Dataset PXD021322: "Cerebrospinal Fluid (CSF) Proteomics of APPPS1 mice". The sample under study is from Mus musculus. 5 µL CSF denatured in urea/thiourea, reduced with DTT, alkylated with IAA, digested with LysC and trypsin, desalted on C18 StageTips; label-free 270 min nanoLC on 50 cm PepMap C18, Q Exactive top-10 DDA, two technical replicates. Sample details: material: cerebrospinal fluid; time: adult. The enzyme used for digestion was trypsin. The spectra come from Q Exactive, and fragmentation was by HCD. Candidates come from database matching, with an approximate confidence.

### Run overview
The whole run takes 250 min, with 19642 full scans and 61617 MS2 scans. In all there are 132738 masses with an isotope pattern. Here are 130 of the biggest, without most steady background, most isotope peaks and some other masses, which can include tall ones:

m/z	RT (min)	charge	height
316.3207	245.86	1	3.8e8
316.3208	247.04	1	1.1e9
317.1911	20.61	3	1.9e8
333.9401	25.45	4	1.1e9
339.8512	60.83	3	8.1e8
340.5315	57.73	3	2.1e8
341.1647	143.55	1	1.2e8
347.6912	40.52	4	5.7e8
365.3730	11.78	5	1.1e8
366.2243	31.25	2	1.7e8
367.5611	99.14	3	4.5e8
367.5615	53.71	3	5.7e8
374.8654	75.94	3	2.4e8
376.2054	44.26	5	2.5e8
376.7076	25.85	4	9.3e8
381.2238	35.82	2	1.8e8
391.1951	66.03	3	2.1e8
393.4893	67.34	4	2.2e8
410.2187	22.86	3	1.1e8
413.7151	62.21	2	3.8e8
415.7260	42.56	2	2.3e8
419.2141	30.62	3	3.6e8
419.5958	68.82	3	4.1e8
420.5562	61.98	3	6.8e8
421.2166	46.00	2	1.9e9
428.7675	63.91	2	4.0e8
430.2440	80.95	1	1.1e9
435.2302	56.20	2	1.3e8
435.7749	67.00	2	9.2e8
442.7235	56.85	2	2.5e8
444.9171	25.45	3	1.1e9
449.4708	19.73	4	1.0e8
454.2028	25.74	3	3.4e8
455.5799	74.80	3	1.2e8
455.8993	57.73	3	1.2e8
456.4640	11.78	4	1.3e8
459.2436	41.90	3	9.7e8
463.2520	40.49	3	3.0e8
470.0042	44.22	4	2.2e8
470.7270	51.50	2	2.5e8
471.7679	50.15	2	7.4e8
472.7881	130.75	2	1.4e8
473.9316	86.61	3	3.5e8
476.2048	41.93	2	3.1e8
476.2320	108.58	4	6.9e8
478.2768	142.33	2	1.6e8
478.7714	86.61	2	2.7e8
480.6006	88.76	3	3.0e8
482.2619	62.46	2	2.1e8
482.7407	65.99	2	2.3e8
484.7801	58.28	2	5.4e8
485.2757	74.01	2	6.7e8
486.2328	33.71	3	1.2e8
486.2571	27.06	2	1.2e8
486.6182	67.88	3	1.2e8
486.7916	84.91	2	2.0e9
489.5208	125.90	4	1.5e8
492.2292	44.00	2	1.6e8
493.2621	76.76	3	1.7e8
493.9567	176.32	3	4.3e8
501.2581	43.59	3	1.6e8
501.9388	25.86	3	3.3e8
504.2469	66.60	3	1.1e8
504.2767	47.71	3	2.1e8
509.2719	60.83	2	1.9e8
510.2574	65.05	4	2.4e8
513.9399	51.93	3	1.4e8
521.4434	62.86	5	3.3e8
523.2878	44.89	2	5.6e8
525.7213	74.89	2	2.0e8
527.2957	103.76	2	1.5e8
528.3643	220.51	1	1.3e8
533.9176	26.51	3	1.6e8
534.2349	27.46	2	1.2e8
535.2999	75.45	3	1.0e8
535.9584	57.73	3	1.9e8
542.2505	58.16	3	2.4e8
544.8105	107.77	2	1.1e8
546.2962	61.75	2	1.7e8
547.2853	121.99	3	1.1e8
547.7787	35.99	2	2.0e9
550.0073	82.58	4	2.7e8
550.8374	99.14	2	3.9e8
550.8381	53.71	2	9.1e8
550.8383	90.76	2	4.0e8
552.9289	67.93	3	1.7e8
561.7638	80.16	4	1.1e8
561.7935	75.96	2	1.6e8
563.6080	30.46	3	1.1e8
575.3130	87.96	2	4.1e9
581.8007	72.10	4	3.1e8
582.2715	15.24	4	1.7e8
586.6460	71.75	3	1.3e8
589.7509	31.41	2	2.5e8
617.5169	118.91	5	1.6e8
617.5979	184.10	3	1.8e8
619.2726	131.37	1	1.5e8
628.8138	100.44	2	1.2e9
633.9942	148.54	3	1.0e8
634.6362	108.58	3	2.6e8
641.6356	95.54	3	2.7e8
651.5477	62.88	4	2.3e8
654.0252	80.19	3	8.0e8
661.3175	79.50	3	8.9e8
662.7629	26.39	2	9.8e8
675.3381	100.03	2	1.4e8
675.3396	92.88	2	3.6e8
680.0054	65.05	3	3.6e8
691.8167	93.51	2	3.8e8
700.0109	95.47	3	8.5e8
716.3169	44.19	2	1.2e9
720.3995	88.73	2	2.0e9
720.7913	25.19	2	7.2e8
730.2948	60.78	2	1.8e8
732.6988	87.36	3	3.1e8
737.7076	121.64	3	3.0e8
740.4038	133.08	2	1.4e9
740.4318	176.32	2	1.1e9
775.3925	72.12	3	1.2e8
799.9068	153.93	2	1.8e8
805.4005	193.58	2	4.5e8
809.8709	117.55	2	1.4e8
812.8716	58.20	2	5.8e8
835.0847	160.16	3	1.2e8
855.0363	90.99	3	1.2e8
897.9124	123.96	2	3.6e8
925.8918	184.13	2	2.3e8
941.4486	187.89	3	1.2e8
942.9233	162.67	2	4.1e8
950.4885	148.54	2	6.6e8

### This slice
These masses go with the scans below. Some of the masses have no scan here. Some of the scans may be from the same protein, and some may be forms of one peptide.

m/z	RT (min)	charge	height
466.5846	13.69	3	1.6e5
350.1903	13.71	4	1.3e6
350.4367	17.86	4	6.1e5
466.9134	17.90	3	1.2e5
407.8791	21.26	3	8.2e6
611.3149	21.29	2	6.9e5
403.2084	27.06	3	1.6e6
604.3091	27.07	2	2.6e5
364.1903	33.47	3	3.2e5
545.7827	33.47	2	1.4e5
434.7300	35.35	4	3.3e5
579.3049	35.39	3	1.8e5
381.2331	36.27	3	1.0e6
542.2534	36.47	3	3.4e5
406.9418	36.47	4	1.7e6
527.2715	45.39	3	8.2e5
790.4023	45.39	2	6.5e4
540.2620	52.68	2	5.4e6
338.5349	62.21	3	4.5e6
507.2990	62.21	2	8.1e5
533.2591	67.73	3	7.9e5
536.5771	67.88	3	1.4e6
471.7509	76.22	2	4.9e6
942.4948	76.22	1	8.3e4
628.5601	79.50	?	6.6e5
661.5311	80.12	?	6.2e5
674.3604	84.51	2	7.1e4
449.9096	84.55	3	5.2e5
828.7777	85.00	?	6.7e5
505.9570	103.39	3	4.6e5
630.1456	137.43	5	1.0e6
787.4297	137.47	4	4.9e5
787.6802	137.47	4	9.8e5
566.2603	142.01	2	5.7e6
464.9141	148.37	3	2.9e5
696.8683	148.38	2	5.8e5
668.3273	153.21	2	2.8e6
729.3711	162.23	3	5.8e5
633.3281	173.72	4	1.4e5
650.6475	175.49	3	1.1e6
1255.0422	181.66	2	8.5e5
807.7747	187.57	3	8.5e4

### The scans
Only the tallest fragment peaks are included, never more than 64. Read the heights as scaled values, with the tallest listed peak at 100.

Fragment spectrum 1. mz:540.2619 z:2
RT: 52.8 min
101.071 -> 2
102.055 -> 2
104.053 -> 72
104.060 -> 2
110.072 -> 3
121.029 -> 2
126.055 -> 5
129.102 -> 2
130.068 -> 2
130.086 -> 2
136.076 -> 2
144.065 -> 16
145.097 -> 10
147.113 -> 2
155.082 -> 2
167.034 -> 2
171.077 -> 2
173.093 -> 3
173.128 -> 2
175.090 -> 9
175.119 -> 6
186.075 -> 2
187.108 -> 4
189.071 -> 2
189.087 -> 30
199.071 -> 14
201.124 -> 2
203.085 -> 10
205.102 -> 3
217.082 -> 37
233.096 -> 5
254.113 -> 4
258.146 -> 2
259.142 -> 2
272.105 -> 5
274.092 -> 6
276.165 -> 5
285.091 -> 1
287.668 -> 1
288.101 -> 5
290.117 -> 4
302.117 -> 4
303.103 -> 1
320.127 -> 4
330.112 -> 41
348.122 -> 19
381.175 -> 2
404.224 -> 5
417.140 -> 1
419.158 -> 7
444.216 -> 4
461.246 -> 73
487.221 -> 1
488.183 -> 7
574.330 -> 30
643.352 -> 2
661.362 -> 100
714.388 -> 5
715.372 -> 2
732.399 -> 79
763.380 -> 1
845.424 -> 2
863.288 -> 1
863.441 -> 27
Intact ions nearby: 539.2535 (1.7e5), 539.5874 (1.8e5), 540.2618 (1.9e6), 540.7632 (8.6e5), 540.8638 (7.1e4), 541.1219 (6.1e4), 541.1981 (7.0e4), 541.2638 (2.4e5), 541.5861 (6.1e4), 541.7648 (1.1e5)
Putative IDs:
- DTMASIGQTR	99%
Assignments:
101.071 immonium Q
104.053 immonium M
173.128 int(SI-28)
175.090 int(MA-28)
175.119 y1
189.087 a2
199.071 b2-18
201.124 int(SI)
203.085 int(MA)
205.102 int(TM-28)
217.082 b2
233.096 int(TM)
258.146 int(SIG)
259.142 y2-17
272.105 int(MAS-18)
276.165 y2
287.668 y5(2+)
290.117 int(MAS)
320.127 a3
330.112 b3-18
348.122 b3
404.224 y3
419.158 b4
444.216 y4-17
461.246 y4
488.183 b5-18
574.330 y5
643.352 y6-18
661.362 y6
714.388 y7-18
715.372 y7-17
732.399 y7
845.424 y8-18
863.441 y8

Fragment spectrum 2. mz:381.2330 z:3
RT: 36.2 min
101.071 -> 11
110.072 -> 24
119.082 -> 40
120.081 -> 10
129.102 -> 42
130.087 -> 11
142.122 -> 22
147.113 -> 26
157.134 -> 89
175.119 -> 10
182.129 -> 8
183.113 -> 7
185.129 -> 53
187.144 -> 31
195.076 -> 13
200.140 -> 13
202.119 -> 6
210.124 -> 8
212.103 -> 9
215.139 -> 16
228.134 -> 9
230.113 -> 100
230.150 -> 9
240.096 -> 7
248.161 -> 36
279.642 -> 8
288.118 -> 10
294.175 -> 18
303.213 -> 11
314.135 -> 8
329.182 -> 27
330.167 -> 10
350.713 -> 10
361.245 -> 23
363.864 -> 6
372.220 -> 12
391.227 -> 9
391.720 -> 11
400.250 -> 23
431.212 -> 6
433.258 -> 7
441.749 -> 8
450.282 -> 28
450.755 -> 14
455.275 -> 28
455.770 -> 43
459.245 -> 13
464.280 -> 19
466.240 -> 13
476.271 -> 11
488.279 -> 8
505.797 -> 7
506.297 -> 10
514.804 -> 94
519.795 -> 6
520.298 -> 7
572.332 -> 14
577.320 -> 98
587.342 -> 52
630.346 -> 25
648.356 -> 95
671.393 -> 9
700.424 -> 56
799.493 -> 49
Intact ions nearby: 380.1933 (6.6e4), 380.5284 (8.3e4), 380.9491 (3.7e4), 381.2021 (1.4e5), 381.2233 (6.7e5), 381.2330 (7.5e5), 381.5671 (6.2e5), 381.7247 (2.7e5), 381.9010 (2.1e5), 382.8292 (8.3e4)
Putative IDs:
- ITQVLHFRK	99%
Assignments:
101.071 immonium Q
110.072 immonium H
120.081 immonium F
129.102 y1-18
130.087 y1-17
147.113 y1
187.144 a2
215.139 b2
294.175 y4(2+)
303.213 y2
329.182 int(TQV)
350.713 y5(2+)
400.250 y6(2+)
433.258 y3-17
450.282 y3
455.770 y7-17(2+)
464.280 y7(2+)
505.797 y8-18(2+)
514.804 y8(2+)
587.342 y4
700.424 y5
799.493 y6
Apparently also in the isolation window: LATDLTK/2 at m/z 381.22, with b2 185.129, y2 248.161, y3 361.245, y4 476.271, y5 577.320, y6 648.356

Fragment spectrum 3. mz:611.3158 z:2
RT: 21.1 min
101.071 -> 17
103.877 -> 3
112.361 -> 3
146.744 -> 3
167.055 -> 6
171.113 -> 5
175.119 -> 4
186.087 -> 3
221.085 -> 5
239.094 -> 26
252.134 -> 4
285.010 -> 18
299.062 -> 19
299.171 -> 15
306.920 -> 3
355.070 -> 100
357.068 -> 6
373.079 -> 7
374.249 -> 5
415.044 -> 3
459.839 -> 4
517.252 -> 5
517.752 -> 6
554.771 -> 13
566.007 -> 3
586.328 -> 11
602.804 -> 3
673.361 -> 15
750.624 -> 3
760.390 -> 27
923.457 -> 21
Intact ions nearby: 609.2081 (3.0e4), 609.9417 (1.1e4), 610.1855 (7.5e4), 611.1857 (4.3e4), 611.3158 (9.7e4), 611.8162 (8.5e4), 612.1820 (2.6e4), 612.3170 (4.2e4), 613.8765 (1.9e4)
Putative IDs:
- LGQYSSPDAKR	99%
Assignments:
101.071 immonium Q
171.113 b2
175.119 y1
299.171 b3
374.249 y3
517.252 y9-18(2+)
517.752 y9-17(2+)
554.771 y10(2+)
586.328 y5
602.804 p-17(2+)
673.361 y6
760.390 y7
923.457 y8

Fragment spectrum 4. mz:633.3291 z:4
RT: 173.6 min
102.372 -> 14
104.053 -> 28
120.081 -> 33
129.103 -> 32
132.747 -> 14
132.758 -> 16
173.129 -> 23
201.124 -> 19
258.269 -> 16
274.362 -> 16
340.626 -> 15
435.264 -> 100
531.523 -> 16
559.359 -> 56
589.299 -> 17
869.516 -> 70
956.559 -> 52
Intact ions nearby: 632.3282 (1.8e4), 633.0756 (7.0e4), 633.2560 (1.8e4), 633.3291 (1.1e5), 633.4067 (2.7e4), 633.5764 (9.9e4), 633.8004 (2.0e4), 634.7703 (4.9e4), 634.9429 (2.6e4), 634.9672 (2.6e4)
Putative IDs:
- VTASEPLETMGSEGALSPGGVASLLR at M+1	60%
Assignments:
104.053 immonium M
173.129 a2
201.124 b2
435.264 y9(2+)
559.359 y5
869.516 y9
956.559 y10

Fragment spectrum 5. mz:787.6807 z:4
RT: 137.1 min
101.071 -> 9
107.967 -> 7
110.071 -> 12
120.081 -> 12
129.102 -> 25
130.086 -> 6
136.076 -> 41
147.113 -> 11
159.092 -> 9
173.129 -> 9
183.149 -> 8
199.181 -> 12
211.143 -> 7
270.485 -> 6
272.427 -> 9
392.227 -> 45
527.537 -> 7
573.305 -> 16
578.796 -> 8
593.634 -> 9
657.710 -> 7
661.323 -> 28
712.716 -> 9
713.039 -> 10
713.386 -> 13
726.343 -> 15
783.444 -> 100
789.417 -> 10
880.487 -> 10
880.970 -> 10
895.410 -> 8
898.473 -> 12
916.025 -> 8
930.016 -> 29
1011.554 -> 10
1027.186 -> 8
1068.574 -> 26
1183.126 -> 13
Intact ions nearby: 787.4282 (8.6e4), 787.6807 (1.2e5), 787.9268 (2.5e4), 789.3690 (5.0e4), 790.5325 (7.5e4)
Putative IDs:
- ILQIEKEGAIHREELVYNLDPLNNLGR at M+1	60%
Assignments:
101.071 immonium Q
110.071 immonium H
136.076 immonium Y
183.149 int(PL-28)
199.181 a2
211.143 int(PL)
392.227 y7(2+)
573.305 y5
712.716 b18(3+)
783.444 y7
880.487 b15(2+)
898.473 y8
930.016 b16(2+)
1011.554 y9
1068.574 b18(2+)

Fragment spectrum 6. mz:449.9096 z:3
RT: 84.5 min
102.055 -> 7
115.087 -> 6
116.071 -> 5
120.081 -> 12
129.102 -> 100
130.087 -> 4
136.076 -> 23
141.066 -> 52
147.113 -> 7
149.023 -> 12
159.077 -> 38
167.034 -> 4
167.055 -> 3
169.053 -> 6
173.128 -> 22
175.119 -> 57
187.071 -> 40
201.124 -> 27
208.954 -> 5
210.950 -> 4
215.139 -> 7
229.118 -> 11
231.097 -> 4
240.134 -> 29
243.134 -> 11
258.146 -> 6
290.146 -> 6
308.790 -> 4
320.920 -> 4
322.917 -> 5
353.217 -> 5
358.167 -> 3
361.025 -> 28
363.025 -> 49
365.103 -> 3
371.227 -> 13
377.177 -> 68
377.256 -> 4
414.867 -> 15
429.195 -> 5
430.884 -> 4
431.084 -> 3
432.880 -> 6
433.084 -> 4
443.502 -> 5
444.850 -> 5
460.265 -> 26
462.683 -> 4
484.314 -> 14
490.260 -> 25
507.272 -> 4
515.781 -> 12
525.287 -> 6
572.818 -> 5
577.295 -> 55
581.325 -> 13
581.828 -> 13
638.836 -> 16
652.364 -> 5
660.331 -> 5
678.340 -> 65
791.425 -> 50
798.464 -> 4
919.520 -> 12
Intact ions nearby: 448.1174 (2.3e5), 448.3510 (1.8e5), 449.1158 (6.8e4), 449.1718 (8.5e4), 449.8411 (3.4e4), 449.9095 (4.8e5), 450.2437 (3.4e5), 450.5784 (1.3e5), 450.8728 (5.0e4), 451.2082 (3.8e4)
Putative IDs:
- ADLEKLTSLSDR	99%
Assignments:
102.055 immonium E
159.077 a2
173.128 int(SL-28)
175.119 y1
187.071 b2
201.124 int(SL)
215.139 int(LT)
229.118 int(DL)
240.134 int(EK-18)
243.134 int(LE)
258.146 int(EK)
290.146 y2
353.217 int(LEK-18)
371.227 int(LEK)
377.177 y3
429.195 b4
460.265 y8(2+)
484.314 int(LEKL)
490.260 y4
515.781 y9-18(2+)
572.818 y10-17(2+)
577.295 y5
581.325 y10(2+)
581.828 y10(2+) M+1
638.836 y11(2+)
652.364 b6-18
660.331 y6-18
678.340 y6
791.425 y7
919.520 y8

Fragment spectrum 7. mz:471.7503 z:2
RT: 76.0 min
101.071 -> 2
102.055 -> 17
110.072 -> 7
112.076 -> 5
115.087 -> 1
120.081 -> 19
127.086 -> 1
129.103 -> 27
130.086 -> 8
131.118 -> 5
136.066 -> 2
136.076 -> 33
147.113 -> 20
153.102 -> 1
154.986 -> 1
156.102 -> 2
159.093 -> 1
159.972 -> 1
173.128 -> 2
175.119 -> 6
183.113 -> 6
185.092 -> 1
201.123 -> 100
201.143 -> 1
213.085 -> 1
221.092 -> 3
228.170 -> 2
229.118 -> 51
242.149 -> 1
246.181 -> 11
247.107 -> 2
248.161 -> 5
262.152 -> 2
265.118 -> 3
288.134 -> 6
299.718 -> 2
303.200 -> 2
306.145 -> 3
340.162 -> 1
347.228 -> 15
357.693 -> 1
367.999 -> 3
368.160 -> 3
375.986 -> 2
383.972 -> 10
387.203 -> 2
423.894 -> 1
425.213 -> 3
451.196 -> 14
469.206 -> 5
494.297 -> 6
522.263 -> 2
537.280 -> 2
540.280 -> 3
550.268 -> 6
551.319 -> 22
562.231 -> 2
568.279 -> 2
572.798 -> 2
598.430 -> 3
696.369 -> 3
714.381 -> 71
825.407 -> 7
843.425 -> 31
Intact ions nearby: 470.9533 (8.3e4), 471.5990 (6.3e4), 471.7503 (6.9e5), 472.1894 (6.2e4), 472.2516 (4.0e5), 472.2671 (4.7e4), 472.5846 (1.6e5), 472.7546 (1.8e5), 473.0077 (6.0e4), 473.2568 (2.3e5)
Putative IDs:
- VEYGFTVK	99%
Assignments:
102.055 immonium E
120.081 immonium F
129.103 y1-18
130.086 y1-17
136.076 immonium Y
147.113 y1
201.123 a2
221.092 int(YG)
228.170 y2-18
229.118 b2
246.181 y2
288.134 int(GFT-18)
306.145 int(GFT)
347.228 y3
357.693 y6(2+)
368.160 int(YGF)
469.206 int(YGFT)
494.297 y4
551.319 y5
696.369 y6-18
714.381 y6
825.407 y7-18
843.425 y7

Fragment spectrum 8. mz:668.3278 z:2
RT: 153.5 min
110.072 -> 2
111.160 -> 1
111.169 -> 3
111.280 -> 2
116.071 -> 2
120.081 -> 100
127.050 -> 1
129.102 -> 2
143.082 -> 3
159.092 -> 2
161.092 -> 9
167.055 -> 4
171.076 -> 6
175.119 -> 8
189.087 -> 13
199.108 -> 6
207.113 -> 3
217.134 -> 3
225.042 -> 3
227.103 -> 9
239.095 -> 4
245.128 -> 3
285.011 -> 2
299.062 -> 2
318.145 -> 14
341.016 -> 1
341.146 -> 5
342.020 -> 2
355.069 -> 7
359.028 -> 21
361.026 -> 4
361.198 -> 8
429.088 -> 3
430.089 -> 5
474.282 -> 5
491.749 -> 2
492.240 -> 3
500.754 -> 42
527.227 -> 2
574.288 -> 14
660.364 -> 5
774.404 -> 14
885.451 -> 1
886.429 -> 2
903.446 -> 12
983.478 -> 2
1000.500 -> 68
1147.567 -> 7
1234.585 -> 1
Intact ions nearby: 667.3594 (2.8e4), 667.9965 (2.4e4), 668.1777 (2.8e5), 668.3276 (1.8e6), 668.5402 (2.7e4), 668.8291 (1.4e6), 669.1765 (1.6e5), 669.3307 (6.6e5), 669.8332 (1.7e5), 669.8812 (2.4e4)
Putative IDs:
- TSFPENWLWR	99%
Assignments:
120.081 immonium F
159.092 immonium W
161.092 a2
171.076 b2-18
175.119 y1
189.087 b2
199.108 int(PE-28)
217.134 int(FP-28)
227.103 int(PE)
245.128 int(FP)
318.145 b3-18
341.146 int(PEN)
361.198 y2
474.282 y3
491.749 y7-18(2+)
492.240 y7-17(2+)
500.754 y7(2+)
527.227 int(PENW)
574.288 y8(2+)
660.364 y4
774.404 y5
903.446 y6
983.478 y7-17
1000.500 y7
1147.567 y8

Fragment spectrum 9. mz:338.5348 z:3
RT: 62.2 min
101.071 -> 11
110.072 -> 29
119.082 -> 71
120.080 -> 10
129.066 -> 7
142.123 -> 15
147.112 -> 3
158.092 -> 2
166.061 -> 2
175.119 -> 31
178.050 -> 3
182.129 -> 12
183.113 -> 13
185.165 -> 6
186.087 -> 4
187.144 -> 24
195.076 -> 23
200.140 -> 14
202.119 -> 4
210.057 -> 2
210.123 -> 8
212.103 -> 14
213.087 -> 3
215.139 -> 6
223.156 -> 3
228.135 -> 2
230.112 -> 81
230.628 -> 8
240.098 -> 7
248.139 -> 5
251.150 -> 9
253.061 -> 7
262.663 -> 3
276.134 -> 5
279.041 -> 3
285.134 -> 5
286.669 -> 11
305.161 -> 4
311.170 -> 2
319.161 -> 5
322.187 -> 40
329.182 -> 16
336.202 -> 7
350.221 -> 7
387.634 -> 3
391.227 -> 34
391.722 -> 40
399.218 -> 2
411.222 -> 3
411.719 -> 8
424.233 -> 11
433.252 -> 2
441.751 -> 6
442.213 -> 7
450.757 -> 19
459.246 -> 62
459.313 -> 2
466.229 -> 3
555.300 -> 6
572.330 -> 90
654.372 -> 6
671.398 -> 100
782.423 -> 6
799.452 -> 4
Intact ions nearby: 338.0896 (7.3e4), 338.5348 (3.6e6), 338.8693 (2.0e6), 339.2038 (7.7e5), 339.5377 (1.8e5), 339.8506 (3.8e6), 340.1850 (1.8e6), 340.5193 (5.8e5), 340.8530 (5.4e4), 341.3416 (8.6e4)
Compared with scan 2, the neutral mass is about 128.09 Da lighter. The peaks in common include scan 2's b2. Moved by the same mass, divided by the ion's charge: that scan's y2 to 175.119 (y1 here), y3 to 322.187 (y2 here), y4 to 459.246 (y3 here), y5 to 572.330 (y4 here), y5(2+) to 286.669 (y4(2+) here).
Putative IDs:
- ITQVLHFR	99%
Assignments:
101.071 immonium Q
110.072 immonium H
120.080 immonium F
158.092 y1-17
175.119 y1
187.144 a2
200.140 int(QV-28)
202.119 int(TQ-28)
212.103 int(TQ-18)
215.139 b2
223.156 int(LH-28)
228.135 int(QV)
230.112 int(TQ)
251.150 int(LH)
285.134 int(HF)
286.669 y4(2+)
305.161 y2-17
311.170 int(TQV-18)
322.187 y2
329.182 int(TQV)
336.202 y5(2+)
350.221 int(VLH)
391.722 y6-17(2+)
441.751 y7-18(2+)
450.757 y7(2+)
459.246 y3
555.300 y4-17
572.330 y4
654.372 y5-17
671.398 y5
799.452 y6

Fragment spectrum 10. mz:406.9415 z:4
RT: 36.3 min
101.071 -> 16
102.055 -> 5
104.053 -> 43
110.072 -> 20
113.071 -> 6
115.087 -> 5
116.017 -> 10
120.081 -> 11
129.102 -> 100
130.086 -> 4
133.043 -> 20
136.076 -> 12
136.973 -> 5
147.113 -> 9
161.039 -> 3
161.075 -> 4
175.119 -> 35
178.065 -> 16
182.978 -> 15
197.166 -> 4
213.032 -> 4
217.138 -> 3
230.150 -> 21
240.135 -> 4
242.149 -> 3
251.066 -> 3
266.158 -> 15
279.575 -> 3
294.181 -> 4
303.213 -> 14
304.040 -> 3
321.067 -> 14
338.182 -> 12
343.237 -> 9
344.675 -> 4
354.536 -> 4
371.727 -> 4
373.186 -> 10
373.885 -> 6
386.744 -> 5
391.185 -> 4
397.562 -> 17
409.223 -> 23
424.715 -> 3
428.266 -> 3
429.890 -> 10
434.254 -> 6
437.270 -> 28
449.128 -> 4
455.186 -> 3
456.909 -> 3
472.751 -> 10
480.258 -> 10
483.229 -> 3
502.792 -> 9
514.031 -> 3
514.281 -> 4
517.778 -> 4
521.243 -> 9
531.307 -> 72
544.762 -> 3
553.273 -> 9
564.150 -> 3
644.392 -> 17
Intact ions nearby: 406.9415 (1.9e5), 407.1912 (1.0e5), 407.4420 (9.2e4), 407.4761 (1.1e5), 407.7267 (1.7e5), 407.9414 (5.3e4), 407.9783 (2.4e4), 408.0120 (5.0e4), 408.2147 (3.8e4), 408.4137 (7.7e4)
Putative IDs:
- C[Carbamidomethyl]C[Carbamidomethyl]QDGMTKLPMKR	99%
Assignments:
101.071 immonium Q
104.053 immonium M
133.043 a1
175.119 y1
266.158 y4(2+)
303.213 y2
321.067 b2
343.237 int(TKL)
354.536 y9(3+)
386.744 y6(2+)
428.266 y7-18(2+)
434.254 y3
437.270 y7(2+)
449.128 b3
502.792 y8(2+)
514.281 y4-17
531.307 y4
564.150 b4
644.392 y5

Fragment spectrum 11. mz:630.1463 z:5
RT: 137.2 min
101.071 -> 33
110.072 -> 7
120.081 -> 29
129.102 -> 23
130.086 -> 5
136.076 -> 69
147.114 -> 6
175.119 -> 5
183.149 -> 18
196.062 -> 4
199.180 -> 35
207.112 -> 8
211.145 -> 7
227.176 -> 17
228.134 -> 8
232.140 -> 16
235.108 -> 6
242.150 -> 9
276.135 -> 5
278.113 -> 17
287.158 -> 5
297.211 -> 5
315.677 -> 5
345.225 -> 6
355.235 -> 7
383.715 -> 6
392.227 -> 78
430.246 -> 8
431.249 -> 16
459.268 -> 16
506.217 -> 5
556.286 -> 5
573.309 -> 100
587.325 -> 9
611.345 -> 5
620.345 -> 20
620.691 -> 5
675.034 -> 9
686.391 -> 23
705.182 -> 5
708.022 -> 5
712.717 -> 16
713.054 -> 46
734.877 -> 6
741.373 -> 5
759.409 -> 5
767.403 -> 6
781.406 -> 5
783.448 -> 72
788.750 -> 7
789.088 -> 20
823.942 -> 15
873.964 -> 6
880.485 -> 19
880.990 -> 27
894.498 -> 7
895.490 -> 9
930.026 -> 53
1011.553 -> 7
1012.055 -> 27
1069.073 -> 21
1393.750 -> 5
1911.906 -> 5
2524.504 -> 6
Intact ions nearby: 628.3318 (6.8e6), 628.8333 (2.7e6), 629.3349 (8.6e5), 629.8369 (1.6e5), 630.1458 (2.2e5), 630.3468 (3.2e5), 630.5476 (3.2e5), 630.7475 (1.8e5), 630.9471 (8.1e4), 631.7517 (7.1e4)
Putative IDs:
- ILQIEKEGAIHREELVYNLDPLNNLGR	99%
Assignments:
101.071 immonium Q
110.072 immonium H
136.076 immonium Y
175.119 y1
183.149 int(PL-28)
199.180 a2
211.145 int(PL)
227.176 b2
228.134 int(NL)
232.140 y2
242.150 int(LQ)
278.113 int(YN)
287.158 y5(2+)
345.225 y3
355.235 b3
383.715 y7-17(2+)
392.227 y7(2+)
459.268 y4
556.286 y5-17
573.309 y5
587.325 b15(3+)
620.345 b16(3+)
686.391 y6
712.717 b18(3+)
783.448 y7
788.750 b20(3+)
789.088 b20(3+) M+1
823.942 b14(2+)
880.485 b15(2+)
880.990 b15(2+) M+1
894.498 b8-17
930.026 b16(2+)
1011.553 y9

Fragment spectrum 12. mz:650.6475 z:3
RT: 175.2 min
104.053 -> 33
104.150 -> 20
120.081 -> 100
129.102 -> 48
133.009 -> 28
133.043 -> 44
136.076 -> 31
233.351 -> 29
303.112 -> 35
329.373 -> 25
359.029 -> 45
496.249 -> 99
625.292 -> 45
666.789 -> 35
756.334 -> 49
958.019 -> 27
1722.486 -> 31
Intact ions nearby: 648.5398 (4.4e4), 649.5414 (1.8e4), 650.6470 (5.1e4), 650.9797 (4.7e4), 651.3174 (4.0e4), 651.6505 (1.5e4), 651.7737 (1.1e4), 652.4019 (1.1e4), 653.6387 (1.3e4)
Putative IDs:
- AAC[Carbamidomethyl]FQLKDFLMEFSSR	90%
Assignments:
104.053 immonium M
120.081 immonium F
133.043 immonium C(cam)
303.112 b3
496.249 y4
625.292 y5
756.334 y6

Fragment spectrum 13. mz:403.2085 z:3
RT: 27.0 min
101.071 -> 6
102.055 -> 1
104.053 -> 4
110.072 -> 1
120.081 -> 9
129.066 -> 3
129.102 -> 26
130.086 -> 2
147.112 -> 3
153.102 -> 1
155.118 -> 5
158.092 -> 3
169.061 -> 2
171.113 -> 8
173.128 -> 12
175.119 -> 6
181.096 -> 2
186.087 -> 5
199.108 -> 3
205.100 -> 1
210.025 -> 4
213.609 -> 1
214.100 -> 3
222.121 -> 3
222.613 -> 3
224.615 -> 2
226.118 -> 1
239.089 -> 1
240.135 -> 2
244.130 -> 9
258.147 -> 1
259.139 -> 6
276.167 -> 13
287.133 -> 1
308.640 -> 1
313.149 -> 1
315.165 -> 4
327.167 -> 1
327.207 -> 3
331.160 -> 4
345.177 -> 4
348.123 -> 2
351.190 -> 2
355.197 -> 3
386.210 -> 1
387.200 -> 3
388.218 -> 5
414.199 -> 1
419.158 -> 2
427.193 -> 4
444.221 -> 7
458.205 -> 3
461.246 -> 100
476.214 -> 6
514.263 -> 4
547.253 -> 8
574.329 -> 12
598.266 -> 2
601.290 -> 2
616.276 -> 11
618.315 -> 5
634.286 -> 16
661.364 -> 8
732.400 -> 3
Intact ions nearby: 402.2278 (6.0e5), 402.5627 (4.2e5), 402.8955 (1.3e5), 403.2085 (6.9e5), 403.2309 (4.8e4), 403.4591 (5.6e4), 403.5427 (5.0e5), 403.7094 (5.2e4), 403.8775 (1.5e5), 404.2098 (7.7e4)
Against scan 1, the neutral mass is about 128.09 Da heavier. Shared peaks include scan 1's y1, y2, y4, y5, y6 and y7. Shifted by that mass: scan 1's b2 to 345.177 (b3 here), b3 to 476.214 (b4 here), b4 to 547.253 (b5 here).
Putative IDs:
- KDTMASIGQTR	99%
Assignments:
101.071 immonium Q
104.053 immonium M
158.092 y1-17
171.113 int(IG)
175.119 y1
186.087 int(GQ)
222.121 y4-18(2+)
222.613 y4-17(2+)
226.118 b2-18
240.135 int(SIG-18)
244.130 b2
258.147 int(SIG)
259.139 y2-17
276.167 y2
287.133 int(GQT)
308.640 b6-18(2+)
327.167 b3-18
345.177 b3
348.123 int(DTM)
386.210 y3-18
387.200 y3-17
419.158 int(DTMA)
444.221 y4-17
458.205 b4-18
461.246 y4
476.214 b4
547.253 b5
574.329 y5
616.276 b6-18
634.286 b6
661.364 y6
732.400 y7

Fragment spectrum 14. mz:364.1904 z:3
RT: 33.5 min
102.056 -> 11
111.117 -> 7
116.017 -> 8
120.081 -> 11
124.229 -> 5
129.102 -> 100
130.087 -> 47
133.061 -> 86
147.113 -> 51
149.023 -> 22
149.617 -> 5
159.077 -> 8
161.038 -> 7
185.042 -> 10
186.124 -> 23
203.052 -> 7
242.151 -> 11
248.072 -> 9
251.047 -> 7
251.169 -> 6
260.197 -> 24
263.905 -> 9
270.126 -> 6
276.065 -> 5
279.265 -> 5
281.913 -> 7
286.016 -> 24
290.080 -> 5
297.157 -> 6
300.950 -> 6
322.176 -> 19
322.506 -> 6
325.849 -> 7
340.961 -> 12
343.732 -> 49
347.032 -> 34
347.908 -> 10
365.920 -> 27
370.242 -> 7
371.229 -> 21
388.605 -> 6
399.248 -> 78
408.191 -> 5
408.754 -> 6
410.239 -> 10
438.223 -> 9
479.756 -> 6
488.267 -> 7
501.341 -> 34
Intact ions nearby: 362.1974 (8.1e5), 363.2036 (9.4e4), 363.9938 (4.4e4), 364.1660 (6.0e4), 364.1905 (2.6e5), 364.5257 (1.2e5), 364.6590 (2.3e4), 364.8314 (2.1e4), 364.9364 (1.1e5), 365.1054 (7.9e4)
Putative IDs:
- DC[Carbamidomethyl]EGKLQLK	99%
Assignments:
102.056 immonium E
129.102 y1-18
130.087 y1-17
147.113 y1
248.072 a2
260.197 y2
276.065 b2
325.849 y8(3+)
343.732 y6(2+)
370.242 y3-18
371.229 y3-17
399.248 y7-18(2+)
479.756 y8-17(2+)
488.267 y8(2+)
501.341 y4

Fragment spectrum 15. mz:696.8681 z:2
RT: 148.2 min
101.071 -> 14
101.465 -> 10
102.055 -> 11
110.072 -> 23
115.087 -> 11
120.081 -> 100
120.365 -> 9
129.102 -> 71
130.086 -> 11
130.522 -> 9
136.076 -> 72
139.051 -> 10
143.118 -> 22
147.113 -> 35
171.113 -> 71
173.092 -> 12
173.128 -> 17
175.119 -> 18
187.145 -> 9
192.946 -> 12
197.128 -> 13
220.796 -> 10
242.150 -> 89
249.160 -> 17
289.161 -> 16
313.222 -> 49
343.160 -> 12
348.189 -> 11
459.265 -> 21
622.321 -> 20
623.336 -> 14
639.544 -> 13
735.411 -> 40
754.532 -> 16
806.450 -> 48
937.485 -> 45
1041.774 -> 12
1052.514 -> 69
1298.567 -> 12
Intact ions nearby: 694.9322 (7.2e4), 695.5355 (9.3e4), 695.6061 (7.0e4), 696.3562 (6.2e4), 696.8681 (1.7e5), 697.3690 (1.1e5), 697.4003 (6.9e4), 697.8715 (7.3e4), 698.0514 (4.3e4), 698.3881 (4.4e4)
Putative IDs:
- LGAVDMALYAVGGR	99%
Assignments:
136.076 immonium Y
143.118 a2
171.113 b2
175.119 y1
242.150 b3
289.161 y3
343.160 int(GAVD)
348.189 int(ALY)
459.265 y5
622.321 y6
735.411 y7
806.450 y8
937.485 y9
1052.514 y10

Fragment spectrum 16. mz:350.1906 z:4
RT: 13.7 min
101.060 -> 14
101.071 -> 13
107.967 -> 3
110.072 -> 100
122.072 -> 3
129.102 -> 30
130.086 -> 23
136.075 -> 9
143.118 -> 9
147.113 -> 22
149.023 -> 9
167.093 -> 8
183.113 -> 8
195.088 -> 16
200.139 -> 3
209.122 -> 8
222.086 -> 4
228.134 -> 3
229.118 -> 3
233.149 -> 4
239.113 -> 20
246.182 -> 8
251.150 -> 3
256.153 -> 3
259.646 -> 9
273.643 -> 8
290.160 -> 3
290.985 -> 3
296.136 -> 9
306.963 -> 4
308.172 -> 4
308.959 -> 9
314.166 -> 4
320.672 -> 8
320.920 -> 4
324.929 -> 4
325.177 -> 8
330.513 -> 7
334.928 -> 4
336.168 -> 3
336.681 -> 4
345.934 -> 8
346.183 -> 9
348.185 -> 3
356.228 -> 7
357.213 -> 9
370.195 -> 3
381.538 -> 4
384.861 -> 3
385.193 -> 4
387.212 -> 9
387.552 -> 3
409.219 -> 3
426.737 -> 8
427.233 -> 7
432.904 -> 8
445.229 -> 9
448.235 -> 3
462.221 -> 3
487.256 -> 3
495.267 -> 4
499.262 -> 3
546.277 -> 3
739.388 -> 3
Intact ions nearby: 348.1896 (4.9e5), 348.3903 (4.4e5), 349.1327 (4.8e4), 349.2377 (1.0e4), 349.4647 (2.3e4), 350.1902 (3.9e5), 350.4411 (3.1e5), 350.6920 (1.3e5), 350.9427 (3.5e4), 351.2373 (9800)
Putative IDs:
- THGLHLNNHQVK	99%
Assignments:
101.071 immonium Q
110.072 immonium H
129.102 y1-18
130.086 y1-17
147.113 y1
167.093 int(HG-28)
195.088 int(HG)
200.139 int(LN-28)
209.122 y5(3+)
228.134 int(LN)
239.113 b2
246.182 y2
251.150 int(LH)
256.153 y4(2+)
273.643 b5(2+)
296.136 b3
308.172 int(HGL)
324.929 y11(4+)
330.513 y8(3+)
345.934 p-17(4+)
346.183 p-17(4+) M+1
356.228 y3-18
357.213 y3-17
370.195 y6(2+)
384.861 b10(3+)
385.193 b10(3+) M+1
387.212 b7(2+)
409.219 b4
426.737 y7(2+)
432.904 y11(3+)
445.229 int(HGLH)
495.267 y8(2+)
546.277 b5
739.388 y6

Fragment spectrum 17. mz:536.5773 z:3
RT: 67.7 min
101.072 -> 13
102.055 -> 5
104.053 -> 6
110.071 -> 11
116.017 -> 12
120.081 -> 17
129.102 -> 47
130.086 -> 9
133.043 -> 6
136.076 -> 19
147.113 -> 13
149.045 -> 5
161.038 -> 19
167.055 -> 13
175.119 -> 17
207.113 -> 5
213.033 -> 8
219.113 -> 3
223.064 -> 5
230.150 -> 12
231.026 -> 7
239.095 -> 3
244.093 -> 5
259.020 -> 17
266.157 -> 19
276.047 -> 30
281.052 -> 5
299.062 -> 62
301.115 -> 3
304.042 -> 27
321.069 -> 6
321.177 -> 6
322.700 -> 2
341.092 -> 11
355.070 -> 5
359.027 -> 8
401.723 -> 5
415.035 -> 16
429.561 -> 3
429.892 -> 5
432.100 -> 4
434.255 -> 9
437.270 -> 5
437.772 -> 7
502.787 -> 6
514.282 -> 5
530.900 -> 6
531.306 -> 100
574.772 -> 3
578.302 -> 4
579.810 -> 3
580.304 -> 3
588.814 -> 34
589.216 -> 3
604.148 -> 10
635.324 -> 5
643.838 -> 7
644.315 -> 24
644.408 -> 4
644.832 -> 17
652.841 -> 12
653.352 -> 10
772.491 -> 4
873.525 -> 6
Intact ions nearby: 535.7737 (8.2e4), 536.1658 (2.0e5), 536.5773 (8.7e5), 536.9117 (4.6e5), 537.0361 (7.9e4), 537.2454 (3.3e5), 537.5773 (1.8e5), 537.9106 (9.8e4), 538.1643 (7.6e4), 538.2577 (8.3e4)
Compared with scan 10, this peptide measures about 17.03 Da lighter. The peaks in common include scan 10's b2, y1, y3, y4, y4(2+), y7(2+) and y8(2+). Shifted by that mass: scan 10's b3 to 432.100.
Putative IDs:
- C[Carbamidomethyl]C[Carbamidomethyl]Q[Ammonia-loss]DGMTKLPMKR	90%
Assignments:
104.053 immonium M
133.043 a1
175.119 y1
266.157 y4(2+)
321.069 b2
322.700 y5(2+)
429.892 y11(3+)
432.100 b3
434.255 y3
437.270 y7(2+)
502.787 y8(2+)
514.282 y4-17
530.900 p-17(3+)
531.306 y4
579.810 y10-18(2+)
580.304 y10-17(2+)
588.814 y10(2+)
604.148 b5
635.324 y11-18(2+)
772.491 y6
873.525 y7

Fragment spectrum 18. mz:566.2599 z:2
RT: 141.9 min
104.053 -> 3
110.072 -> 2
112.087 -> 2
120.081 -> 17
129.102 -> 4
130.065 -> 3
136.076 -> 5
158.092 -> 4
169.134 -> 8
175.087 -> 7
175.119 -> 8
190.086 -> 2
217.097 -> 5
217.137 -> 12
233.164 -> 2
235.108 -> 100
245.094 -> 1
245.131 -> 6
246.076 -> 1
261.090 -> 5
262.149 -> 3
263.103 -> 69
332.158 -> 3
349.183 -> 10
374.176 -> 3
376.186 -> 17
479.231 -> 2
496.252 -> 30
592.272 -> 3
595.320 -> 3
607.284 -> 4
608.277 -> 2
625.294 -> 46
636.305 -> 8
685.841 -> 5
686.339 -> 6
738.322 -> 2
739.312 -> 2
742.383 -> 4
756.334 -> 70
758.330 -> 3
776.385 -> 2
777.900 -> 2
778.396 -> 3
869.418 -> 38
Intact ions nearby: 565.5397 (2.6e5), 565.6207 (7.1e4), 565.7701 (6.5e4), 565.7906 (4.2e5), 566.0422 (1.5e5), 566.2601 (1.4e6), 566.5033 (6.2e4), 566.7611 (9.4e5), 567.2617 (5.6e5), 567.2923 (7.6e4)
Relative to scan 12, the neutral mass is about 818.42 Da lighter. Shared peaks include scan 12's y4, y5 and y6.
Putative IDs:
- DFLMEFSSR	99%
Assignments:
104.053 immonium M
112.087 immonium R-17
120.081 immonium F
158.092 y1-17
175.119 y1
217.137 int(LM-28)
235.108 a2
245.094 b2-18
245.131 int(LM)
261.090 int(ME)
262.149 y2
263.103 b2
332.158 y3-17
349.183 y3
374.176 int(LME)
376.186 b3
496.252 y4
607.284 y5-18
625.294 y5
738.322 y6-18
739.312 y6-17
756.334 y6
869.418 y7

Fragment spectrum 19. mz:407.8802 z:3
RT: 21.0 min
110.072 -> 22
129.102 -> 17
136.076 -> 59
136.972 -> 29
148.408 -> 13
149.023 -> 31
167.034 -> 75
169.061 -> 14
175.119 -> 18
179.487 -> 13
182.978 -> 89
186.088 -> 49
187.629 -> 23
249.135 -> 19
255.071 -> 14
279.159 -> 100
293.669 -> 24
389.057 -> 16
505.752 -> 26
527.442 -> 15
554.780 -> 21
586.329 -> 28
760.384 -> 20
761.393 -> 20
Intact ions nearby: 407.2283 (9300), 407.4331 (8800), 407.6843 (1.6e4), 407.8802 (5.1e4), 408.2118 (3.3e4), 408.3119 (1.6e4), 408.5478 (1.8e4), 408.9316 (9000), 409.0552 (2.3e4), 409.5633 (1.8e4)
Same neutral mass as scan 3, at another charge and at about the same time. Recurring here: scan 3's y1, y5, y7 and y10(2+).
Putative IDs:
- LGQYSSPDAKR	98%
Assignments:
136.076 immonium Y
175.119 y1
187.629 y3(2+)
293.669 y5(2+)
554.780 y10(2+)
586.329 y5
760.384 y7

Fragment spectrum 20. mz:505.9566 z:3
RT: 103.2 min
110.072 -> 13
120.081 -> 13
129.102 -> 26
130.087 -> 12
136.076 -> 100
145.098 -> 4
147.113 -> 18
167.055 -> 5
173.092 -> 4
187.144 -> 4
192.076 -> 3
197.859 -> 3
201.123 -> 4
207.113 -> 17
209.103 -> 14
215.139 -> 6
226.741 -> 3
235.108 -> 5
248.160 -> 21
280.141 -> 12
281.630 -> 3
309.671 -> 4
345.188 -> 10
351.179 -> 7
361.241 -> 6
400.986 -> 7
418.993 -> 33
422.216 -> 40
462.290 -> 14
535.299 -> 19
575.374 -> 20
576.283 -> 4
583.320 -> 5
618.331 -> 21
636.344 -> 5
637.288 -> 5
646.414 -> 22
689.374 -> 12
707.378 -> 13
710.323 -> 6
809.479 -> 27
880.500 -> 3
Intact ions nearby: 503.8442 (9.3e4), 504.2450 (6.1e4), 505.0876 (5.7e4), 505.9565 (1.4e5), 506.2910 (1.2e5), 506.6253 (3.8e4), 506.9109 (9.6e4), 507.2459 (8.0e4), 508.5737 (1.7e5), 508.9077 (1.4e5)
Putative IDs:
- AHAAAITAYALTLTK	99%
Assignments:
110.072 immonium H
129.102 y1-18
130.087 y1-17
136.076 immonium Y
145.098 int(TA-28)
147.113 y1
173.092 int(TA)
187.144 int(IT-28)
207.113 int(AY-28)
209.103 b2
215.139 int(IT)
235.108 int(AY)
248.160 y2
280.141 b3
309.671 b7-18(2+)
345.188 b8-18(2+)
351.179 b4
361.241 y3
422.216 b5
462.290 y4
535.299 b6
575.374 y5
618.331 b7-18
636.344 b7
646.414 y6
689.374 b8-18
707.378 b8
809.479 y7
880.500 y8

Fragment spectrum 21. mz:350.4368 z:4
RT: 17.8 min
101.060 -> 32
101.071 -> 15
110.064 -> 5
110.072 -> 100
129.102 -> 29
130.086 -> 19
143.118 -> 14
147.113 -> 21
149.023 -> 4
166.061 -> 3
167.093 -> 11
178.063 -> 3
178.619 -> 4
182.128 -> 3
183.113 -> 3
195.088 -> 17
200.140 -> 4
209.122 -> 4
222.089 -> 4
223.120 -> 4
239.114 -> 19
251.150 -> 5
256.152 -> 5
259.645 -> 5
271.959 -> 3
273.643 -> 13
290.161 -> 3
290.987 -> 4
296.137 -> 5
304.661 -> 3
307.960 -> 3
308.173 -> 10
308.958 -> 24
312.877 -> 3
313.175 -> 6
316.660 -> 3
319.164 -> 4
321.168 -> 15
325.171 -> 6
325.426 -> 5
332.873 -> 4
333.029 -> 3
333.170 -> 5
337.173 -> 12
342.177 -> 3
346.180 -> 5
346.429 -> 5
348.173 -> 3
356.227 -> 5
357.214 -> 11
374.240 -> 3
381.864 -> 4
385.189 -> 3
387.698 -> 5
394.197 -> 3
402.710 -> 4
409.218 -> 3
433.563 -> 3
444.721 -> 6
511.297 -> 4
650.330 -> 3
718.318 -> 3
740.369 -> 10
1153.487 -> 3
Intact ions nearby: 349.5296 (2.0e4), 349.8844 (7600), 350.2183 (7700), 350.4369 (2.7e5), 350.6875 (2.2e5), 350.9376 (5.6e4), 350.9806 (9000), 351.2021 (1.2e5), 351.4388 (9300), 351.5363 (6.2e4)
Relative to scan 16, the neutral mass is about 0.98 Da heavier. Recurring here: scan 16's b2, b3, b4, b5(2+), y1, y4(2+) and y5(3+). Moved by the same mass, divided by the ion's charge: scan 16's b7(2+) to 387.698, b10(3+) to 385.189, y6 to 740.369.
Putative IDs:
- THGLHLN[Deamidated]NHQVK	98%
Assignments:
101.071 immonium Q
110.072 immonium H
129.102 y1-18
130.086 y1-17
147.113 y1
167.093 int(HG-28)
195.088 int(HG)
209.122 y5(3+)
239.114 b2
251.150 int(LH)
256.152 y4(2+)
273.643 b5(2+)
296.137 b3
304.661 y5-17(2+)
308.173 int(HGL)
313.175 y5(2+)
346.180 p-17(4+)
346.429 p-17(4+) M+1
356.227 y3-18
357.214 y3-17
374.240 y3
385.189 b10(3+)
387.698 b7(2+)
409.218 b4
444.721 b8(2+)
511.297 y4
740.369 y6

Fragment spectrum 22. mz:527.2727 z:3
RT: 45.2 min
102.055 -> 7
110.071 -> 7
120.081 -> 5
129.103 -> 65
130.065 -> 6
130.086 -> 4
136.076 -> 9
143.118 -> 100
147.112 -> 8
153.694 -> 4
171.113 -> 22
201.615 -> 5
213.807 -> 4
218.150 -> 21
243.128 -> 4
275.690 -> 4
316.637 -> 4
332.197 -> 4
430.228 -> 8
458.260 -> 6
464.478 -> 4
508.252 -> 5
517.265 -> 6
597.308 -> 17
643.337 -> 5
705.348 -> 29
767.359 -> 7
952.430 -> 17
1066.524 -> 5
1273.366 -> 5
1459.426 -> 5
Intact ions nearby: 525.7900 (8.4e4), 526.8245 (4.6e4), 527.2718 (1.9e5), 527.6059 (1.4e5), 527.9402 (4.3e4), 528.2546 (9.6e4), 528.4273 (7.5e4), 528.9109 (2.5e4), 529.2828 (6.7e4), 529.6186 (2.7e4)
Putative IDs:
- AVSEKLGQYSSPDAK	99%
Assignments:
102.055 immonium E
129.103 y1-18
130.086 y1-17
136.076 immonium Y
143.118 a2
147.112 y1
171.113 b2
218.150 y2
430.228 y4
458.260 int(SEKL)
517.265 y5
597.308 y11(2+)
705.348 y13(2+)
767.359 y7
952.430 y9

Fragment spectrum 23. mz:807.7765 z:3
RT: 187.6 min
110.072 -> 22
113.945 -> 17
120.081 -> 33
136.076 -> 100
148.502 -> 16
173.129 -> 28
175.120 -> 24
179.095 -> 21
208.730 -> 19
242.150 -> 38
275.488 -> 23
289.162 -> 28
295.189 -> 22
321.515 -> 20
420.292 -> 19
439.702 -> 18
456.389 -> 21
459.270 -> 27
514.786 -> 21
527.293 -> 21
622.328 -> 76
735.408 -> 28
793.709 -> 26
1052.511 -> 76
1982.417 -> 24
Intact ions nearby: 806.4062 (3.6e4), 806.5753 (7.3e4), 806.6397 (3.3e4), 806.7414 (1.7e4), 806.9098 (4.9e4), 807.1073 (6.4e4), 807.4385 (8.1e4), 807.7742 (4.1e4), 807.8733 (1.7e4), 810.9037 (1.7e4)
Putative IDs:
- IQTDSKALVALGAVDMALYAVGGR at M+2	90%
Assignments:
136.076 immonium Y
175.120 y1
242.150 b2
289.162 y3
459.270 y5
622.328 y6
735.408 y7
1052.511 y10

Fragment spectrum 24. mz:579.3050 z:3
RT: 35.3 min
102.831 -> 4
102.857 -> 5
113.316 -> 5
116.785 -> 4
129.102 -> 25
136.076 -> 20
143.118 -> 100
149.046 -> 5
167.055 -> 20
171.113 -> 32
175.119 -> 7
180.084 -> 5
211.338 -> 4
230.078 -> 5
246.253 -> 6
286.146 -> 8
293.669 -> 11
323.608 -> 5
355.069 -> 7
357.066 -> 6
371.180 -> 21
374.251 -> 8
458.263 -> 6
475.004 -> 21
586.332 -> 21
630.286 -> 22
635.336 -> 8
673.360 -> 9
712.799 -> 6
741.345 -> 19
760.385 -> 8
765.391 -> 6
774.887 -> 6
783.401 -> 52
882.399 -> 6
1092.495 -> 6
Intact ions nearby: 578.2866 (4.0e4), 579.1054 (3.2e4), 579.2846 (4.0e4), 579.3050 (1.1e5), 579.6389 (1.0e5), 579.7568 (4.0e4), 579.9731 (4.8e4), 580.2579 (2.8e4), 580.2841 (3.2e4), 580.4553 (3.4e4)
Against scan 22, this peptide measures about 156.10 Da heavier. Recurring here: scan 22's b2. Moved by the same mass, divided by the ion's charge: scan 22's y2 to 374.251 (y3 here), y4 to 586.332 (y5 here), y5 to 673.360 (y6 here), y13(2+) to 783.401 (y14(2+) here).
Putative IDs:
- AVSEKLGQYSSPDAKR	90%
Assignments:
136.076 immonium Y
143.118 a2
171.113 b2
175.119 y1
293.669 y5(2+)
374.251 y3
458.263 int(SEKL)
586.332 y5
673.360 y6
774.887 y14-17(2+)
783.401 y14(2+)

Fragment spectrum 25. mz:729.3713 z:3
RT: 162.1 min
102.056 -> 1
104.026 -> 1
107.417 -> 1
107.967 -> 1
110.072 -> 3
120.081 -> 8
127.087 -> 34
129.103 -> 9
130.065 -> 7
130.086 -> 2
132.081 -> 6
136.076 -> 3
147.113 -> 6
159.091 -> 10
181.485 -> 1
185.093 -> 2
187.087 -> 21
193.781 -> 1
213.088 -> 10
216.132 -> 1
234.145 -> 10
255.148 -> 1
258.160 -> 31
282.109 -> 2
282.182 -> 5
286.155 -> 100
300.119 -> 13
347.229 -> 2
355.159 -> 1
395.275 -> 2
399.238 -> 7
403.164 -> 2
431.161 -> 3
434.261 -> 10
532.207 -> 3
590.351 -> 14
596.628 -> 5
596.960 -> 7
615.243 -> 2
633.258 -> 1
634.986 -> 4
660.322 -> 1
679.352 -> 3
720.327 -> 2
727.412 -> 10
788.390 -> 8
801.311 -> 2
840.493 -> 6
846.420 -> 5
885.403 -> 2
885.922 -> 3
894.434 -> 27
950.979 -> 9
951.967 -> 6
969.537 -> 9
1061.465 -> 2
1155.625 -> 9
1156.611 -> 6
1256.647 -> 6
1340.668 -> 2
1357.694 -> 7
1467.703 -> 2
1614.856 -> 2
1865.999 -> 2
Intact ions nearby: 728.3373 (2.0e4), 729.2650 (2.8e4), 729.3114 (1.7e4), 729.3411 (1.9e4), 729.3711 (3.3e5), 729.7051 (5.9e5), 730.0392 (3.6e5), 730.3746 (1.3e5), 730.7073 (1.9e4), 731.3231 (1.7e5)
Putative IDs:
- VWLPDSMTTWEIHGVSLSK	99%
Assignments:
102.056 immonium E
110.072 immonium H
129.103 y1-18
130.086 y1-17
147.113 y1
159.091 immonium W
185.093 int(PD-28)
213.088 int(PD)
216.132 y2-18
234.145 y2
258.160 a2
282.109 int(PDS-18)
286.155 b2
300.119 int(PDS)
347.229 y3
399.238 b3
431.161 int(PDSM)
434.261 y4
532.207 int(PDSMT)
590.351 y6
596.628 y16(3+)
596.960 y16(3+) M+1
633.258 int(PDSMTT)
679.352 y12(2+)
727.412 y7
788.390 y14(2+)
840.493 y8
885.922 y16-17(2+)
894.434 y16(2+)
950.979 y17(2+)
969.537 y9
1155.625 y10

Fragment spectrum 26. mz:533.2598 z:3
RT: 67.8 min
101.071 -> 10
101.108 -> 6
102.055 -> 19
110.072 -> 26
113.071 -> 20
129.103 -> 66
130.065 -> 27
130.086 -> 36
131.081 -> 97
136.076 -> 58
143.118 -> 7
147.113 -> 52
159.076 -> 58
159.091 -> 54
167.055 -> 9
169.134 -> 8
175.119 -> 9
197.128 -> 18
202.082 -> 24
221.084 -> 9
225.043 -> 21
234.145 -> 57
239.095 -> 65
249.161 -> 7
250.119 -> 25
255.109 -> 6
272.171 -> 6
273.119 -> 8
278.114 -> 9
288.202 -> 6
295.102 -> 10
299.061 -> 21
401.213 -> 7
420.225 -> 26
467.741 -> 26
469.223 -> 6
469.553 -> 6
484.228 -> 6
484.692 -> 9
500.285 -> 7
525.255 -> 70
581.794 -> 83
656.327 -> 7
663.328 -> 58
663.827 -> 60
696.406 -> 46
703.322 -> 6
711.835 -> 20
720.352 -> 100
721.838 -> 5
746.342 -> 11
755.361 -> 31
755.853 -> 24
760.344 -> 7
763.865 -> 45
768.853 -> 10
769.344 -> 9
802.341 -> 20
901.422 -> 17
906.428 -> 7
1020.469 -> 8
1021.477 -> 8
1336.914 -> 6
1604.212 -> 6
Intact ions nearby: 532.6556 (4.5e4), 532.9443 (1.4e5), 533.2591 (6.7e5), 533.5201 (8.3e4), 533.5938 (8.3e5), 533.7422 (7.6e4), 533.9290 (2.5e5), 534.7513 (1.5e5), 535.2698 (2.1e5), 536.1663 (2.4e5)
Putative IDs:
- ASNYLDRTEQWSK	99%
Assignments:
101.071 immonium Q
101.108 immonium K
102.055 immonium E
129.103 y1-18
130.086 y1-17
131.081 a2
136.076 immonium Y
147.113 y1
159.076 b2
159.091 immonium W
202.082 int(SN)
234.145 y2
250.119 int(NY-28)
255.109 b3-18
273.119 b3
278.114 int(NY)
420.225 y3
467.741 y7(2+)
525.255 y8(2+)
581.794 y9(2+)
663.328 y10(2+)
663.827 y10(2+) M+1
711.835 y11-17(2+)
720.352 y11(2+)
763.865 y12(2+)

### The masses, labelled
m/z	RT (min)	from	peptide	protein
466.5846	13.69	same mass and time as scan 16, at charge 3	THGLHLNNHQVK	C4b
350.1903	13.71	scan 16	THGLHLNNHQVK	C4b
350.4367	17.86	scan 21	THGLHLN[Deamidated]NHQVK	C4b
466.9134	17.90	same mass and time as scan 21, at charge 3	THGLHLN[Deamidated]NHQVK	C4b
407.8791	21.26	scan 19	LGQYSSPDAKR	C4b (or a close relative)
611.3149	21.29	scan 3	LGQYSSPDAKR	C4b (or a close relative)
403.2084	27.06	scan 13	KDTMASIGQTR	C4b
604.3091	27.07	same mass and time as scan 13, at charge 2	KDTMASIGQTR	C4b
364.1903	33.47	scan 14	DC[Carbamidomethyl]EGKLQLK	C4b (or a close relative)
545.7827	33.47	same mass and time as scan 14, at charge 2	DC[Carbamidomethyl]EGKLQLK	C4b (or a close relative)
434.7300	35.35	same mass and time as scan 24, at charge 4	AVSEKLGQYSSPDAKR	C4b
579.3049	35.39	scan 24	AVSEKLGQYSSPDAKR	C4b
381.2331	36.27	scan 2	ITQVLHFRK	C4b
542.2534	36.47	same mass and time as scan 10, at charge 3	C[Carbamidomethyl]C[Carbamidomethyl]QDGMTKLPMKR	C4b (or a close relative)
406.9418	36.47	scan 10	C[Carbamidomethyl]C[Carbamidomethyl]QDGMTKLPMKR	C4b (or a close relative)
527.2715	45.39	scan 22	AVSEKLGQYSSPDAK	C4b
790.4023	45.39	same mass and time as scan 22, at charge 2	AVSEKLGQYSSPDAK	C4b
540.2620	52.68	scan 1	DTMASIGQTR	C4b (or a close relative)
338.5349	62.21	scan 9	ITQVLHFR	C4b (or a close relative)
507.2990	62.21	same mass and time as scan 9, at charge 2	ITQVLHFR	C4b (or a close relative)
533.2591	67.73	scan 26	ASNYLDRTEQWSK	C4b
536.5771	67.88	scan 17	C[Carbamidomethyl]C[Carbamidomethyl]Q[Ammonia-loss]DGMTKLPMKR	C4b (or a close relative)
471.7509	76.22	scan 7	VEYGFTVK	C4b (or a close relative)
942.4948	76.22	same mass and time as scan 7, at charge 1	VEYGFTVK	C4b (or a close relative)
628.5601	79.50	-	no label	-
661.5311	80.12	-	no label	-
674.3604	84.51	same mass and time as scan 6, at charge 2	ADLEKLTSLSDR	C4b (or a close relative)
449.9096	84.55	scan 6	ADLEKLTSLSDR	C4b (or a close relative)
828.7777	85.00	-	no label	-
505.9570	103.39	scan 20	AHAAAITAYALTLTK	C4b (or a close relative)
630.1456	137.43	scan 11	ILQIEKEGAIHREELVYNLDPLNNLGR	C4b
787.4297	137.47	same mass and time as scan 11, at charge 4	ILQIEKEGAIHREELVYNLDPLNNLGR	C4b
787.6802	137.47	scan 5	ILQIEKEGAIHREELVYNLDPLNNLGR at M+1 (uncertain)	C4b, if the peptide is right
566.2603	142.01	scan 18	DFLMEFSSR	C4b (or a close relative)
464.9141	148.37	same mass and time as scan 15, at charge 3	LGAVDMALYAVGGR	C4b
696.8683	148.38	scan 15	LGAVDMALYAVGGR	C4b
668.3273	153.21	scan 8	TSFPENWLWR	C4b (or a close relative)
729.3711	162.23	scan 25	VWLPDSMTTWEIHGVSLSK	C4b
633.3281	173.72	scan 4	VTASEPLETMGSEGALSPGGVASLLR at M+1 (uncertain)	C4b, if the peptide is right
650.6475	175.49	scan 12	AAC[Carbamidomethyl]FQLKDFLMEFSSR	C4b (or a close relative)
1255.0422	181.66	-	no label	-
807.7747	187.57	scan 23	IQTDSKALVALGAVDMALYAVGGR at M+2	C4b

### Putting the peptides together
- Scans 1, 2, 3, 6, 7, 8, 9, 10, 11, 12, 13, 14, 15, 16, 17, 18, 19, 20, 21, 22, 23, 24, 25 and 26: 21 peptides of Complement C4-B (C4b, P01029). These scans cover residues 564-572, 589-612, 684-712, 774-783, 795-813, 926-952, 1020-1032, 1186-1200, 1337-1348, 1493-1504, 1617-1624, 1641-1659 and 1719-1734 of its 1738 residues. 11 of the peptides could also come from a close relative. Scans 4 and 5 may belong here too.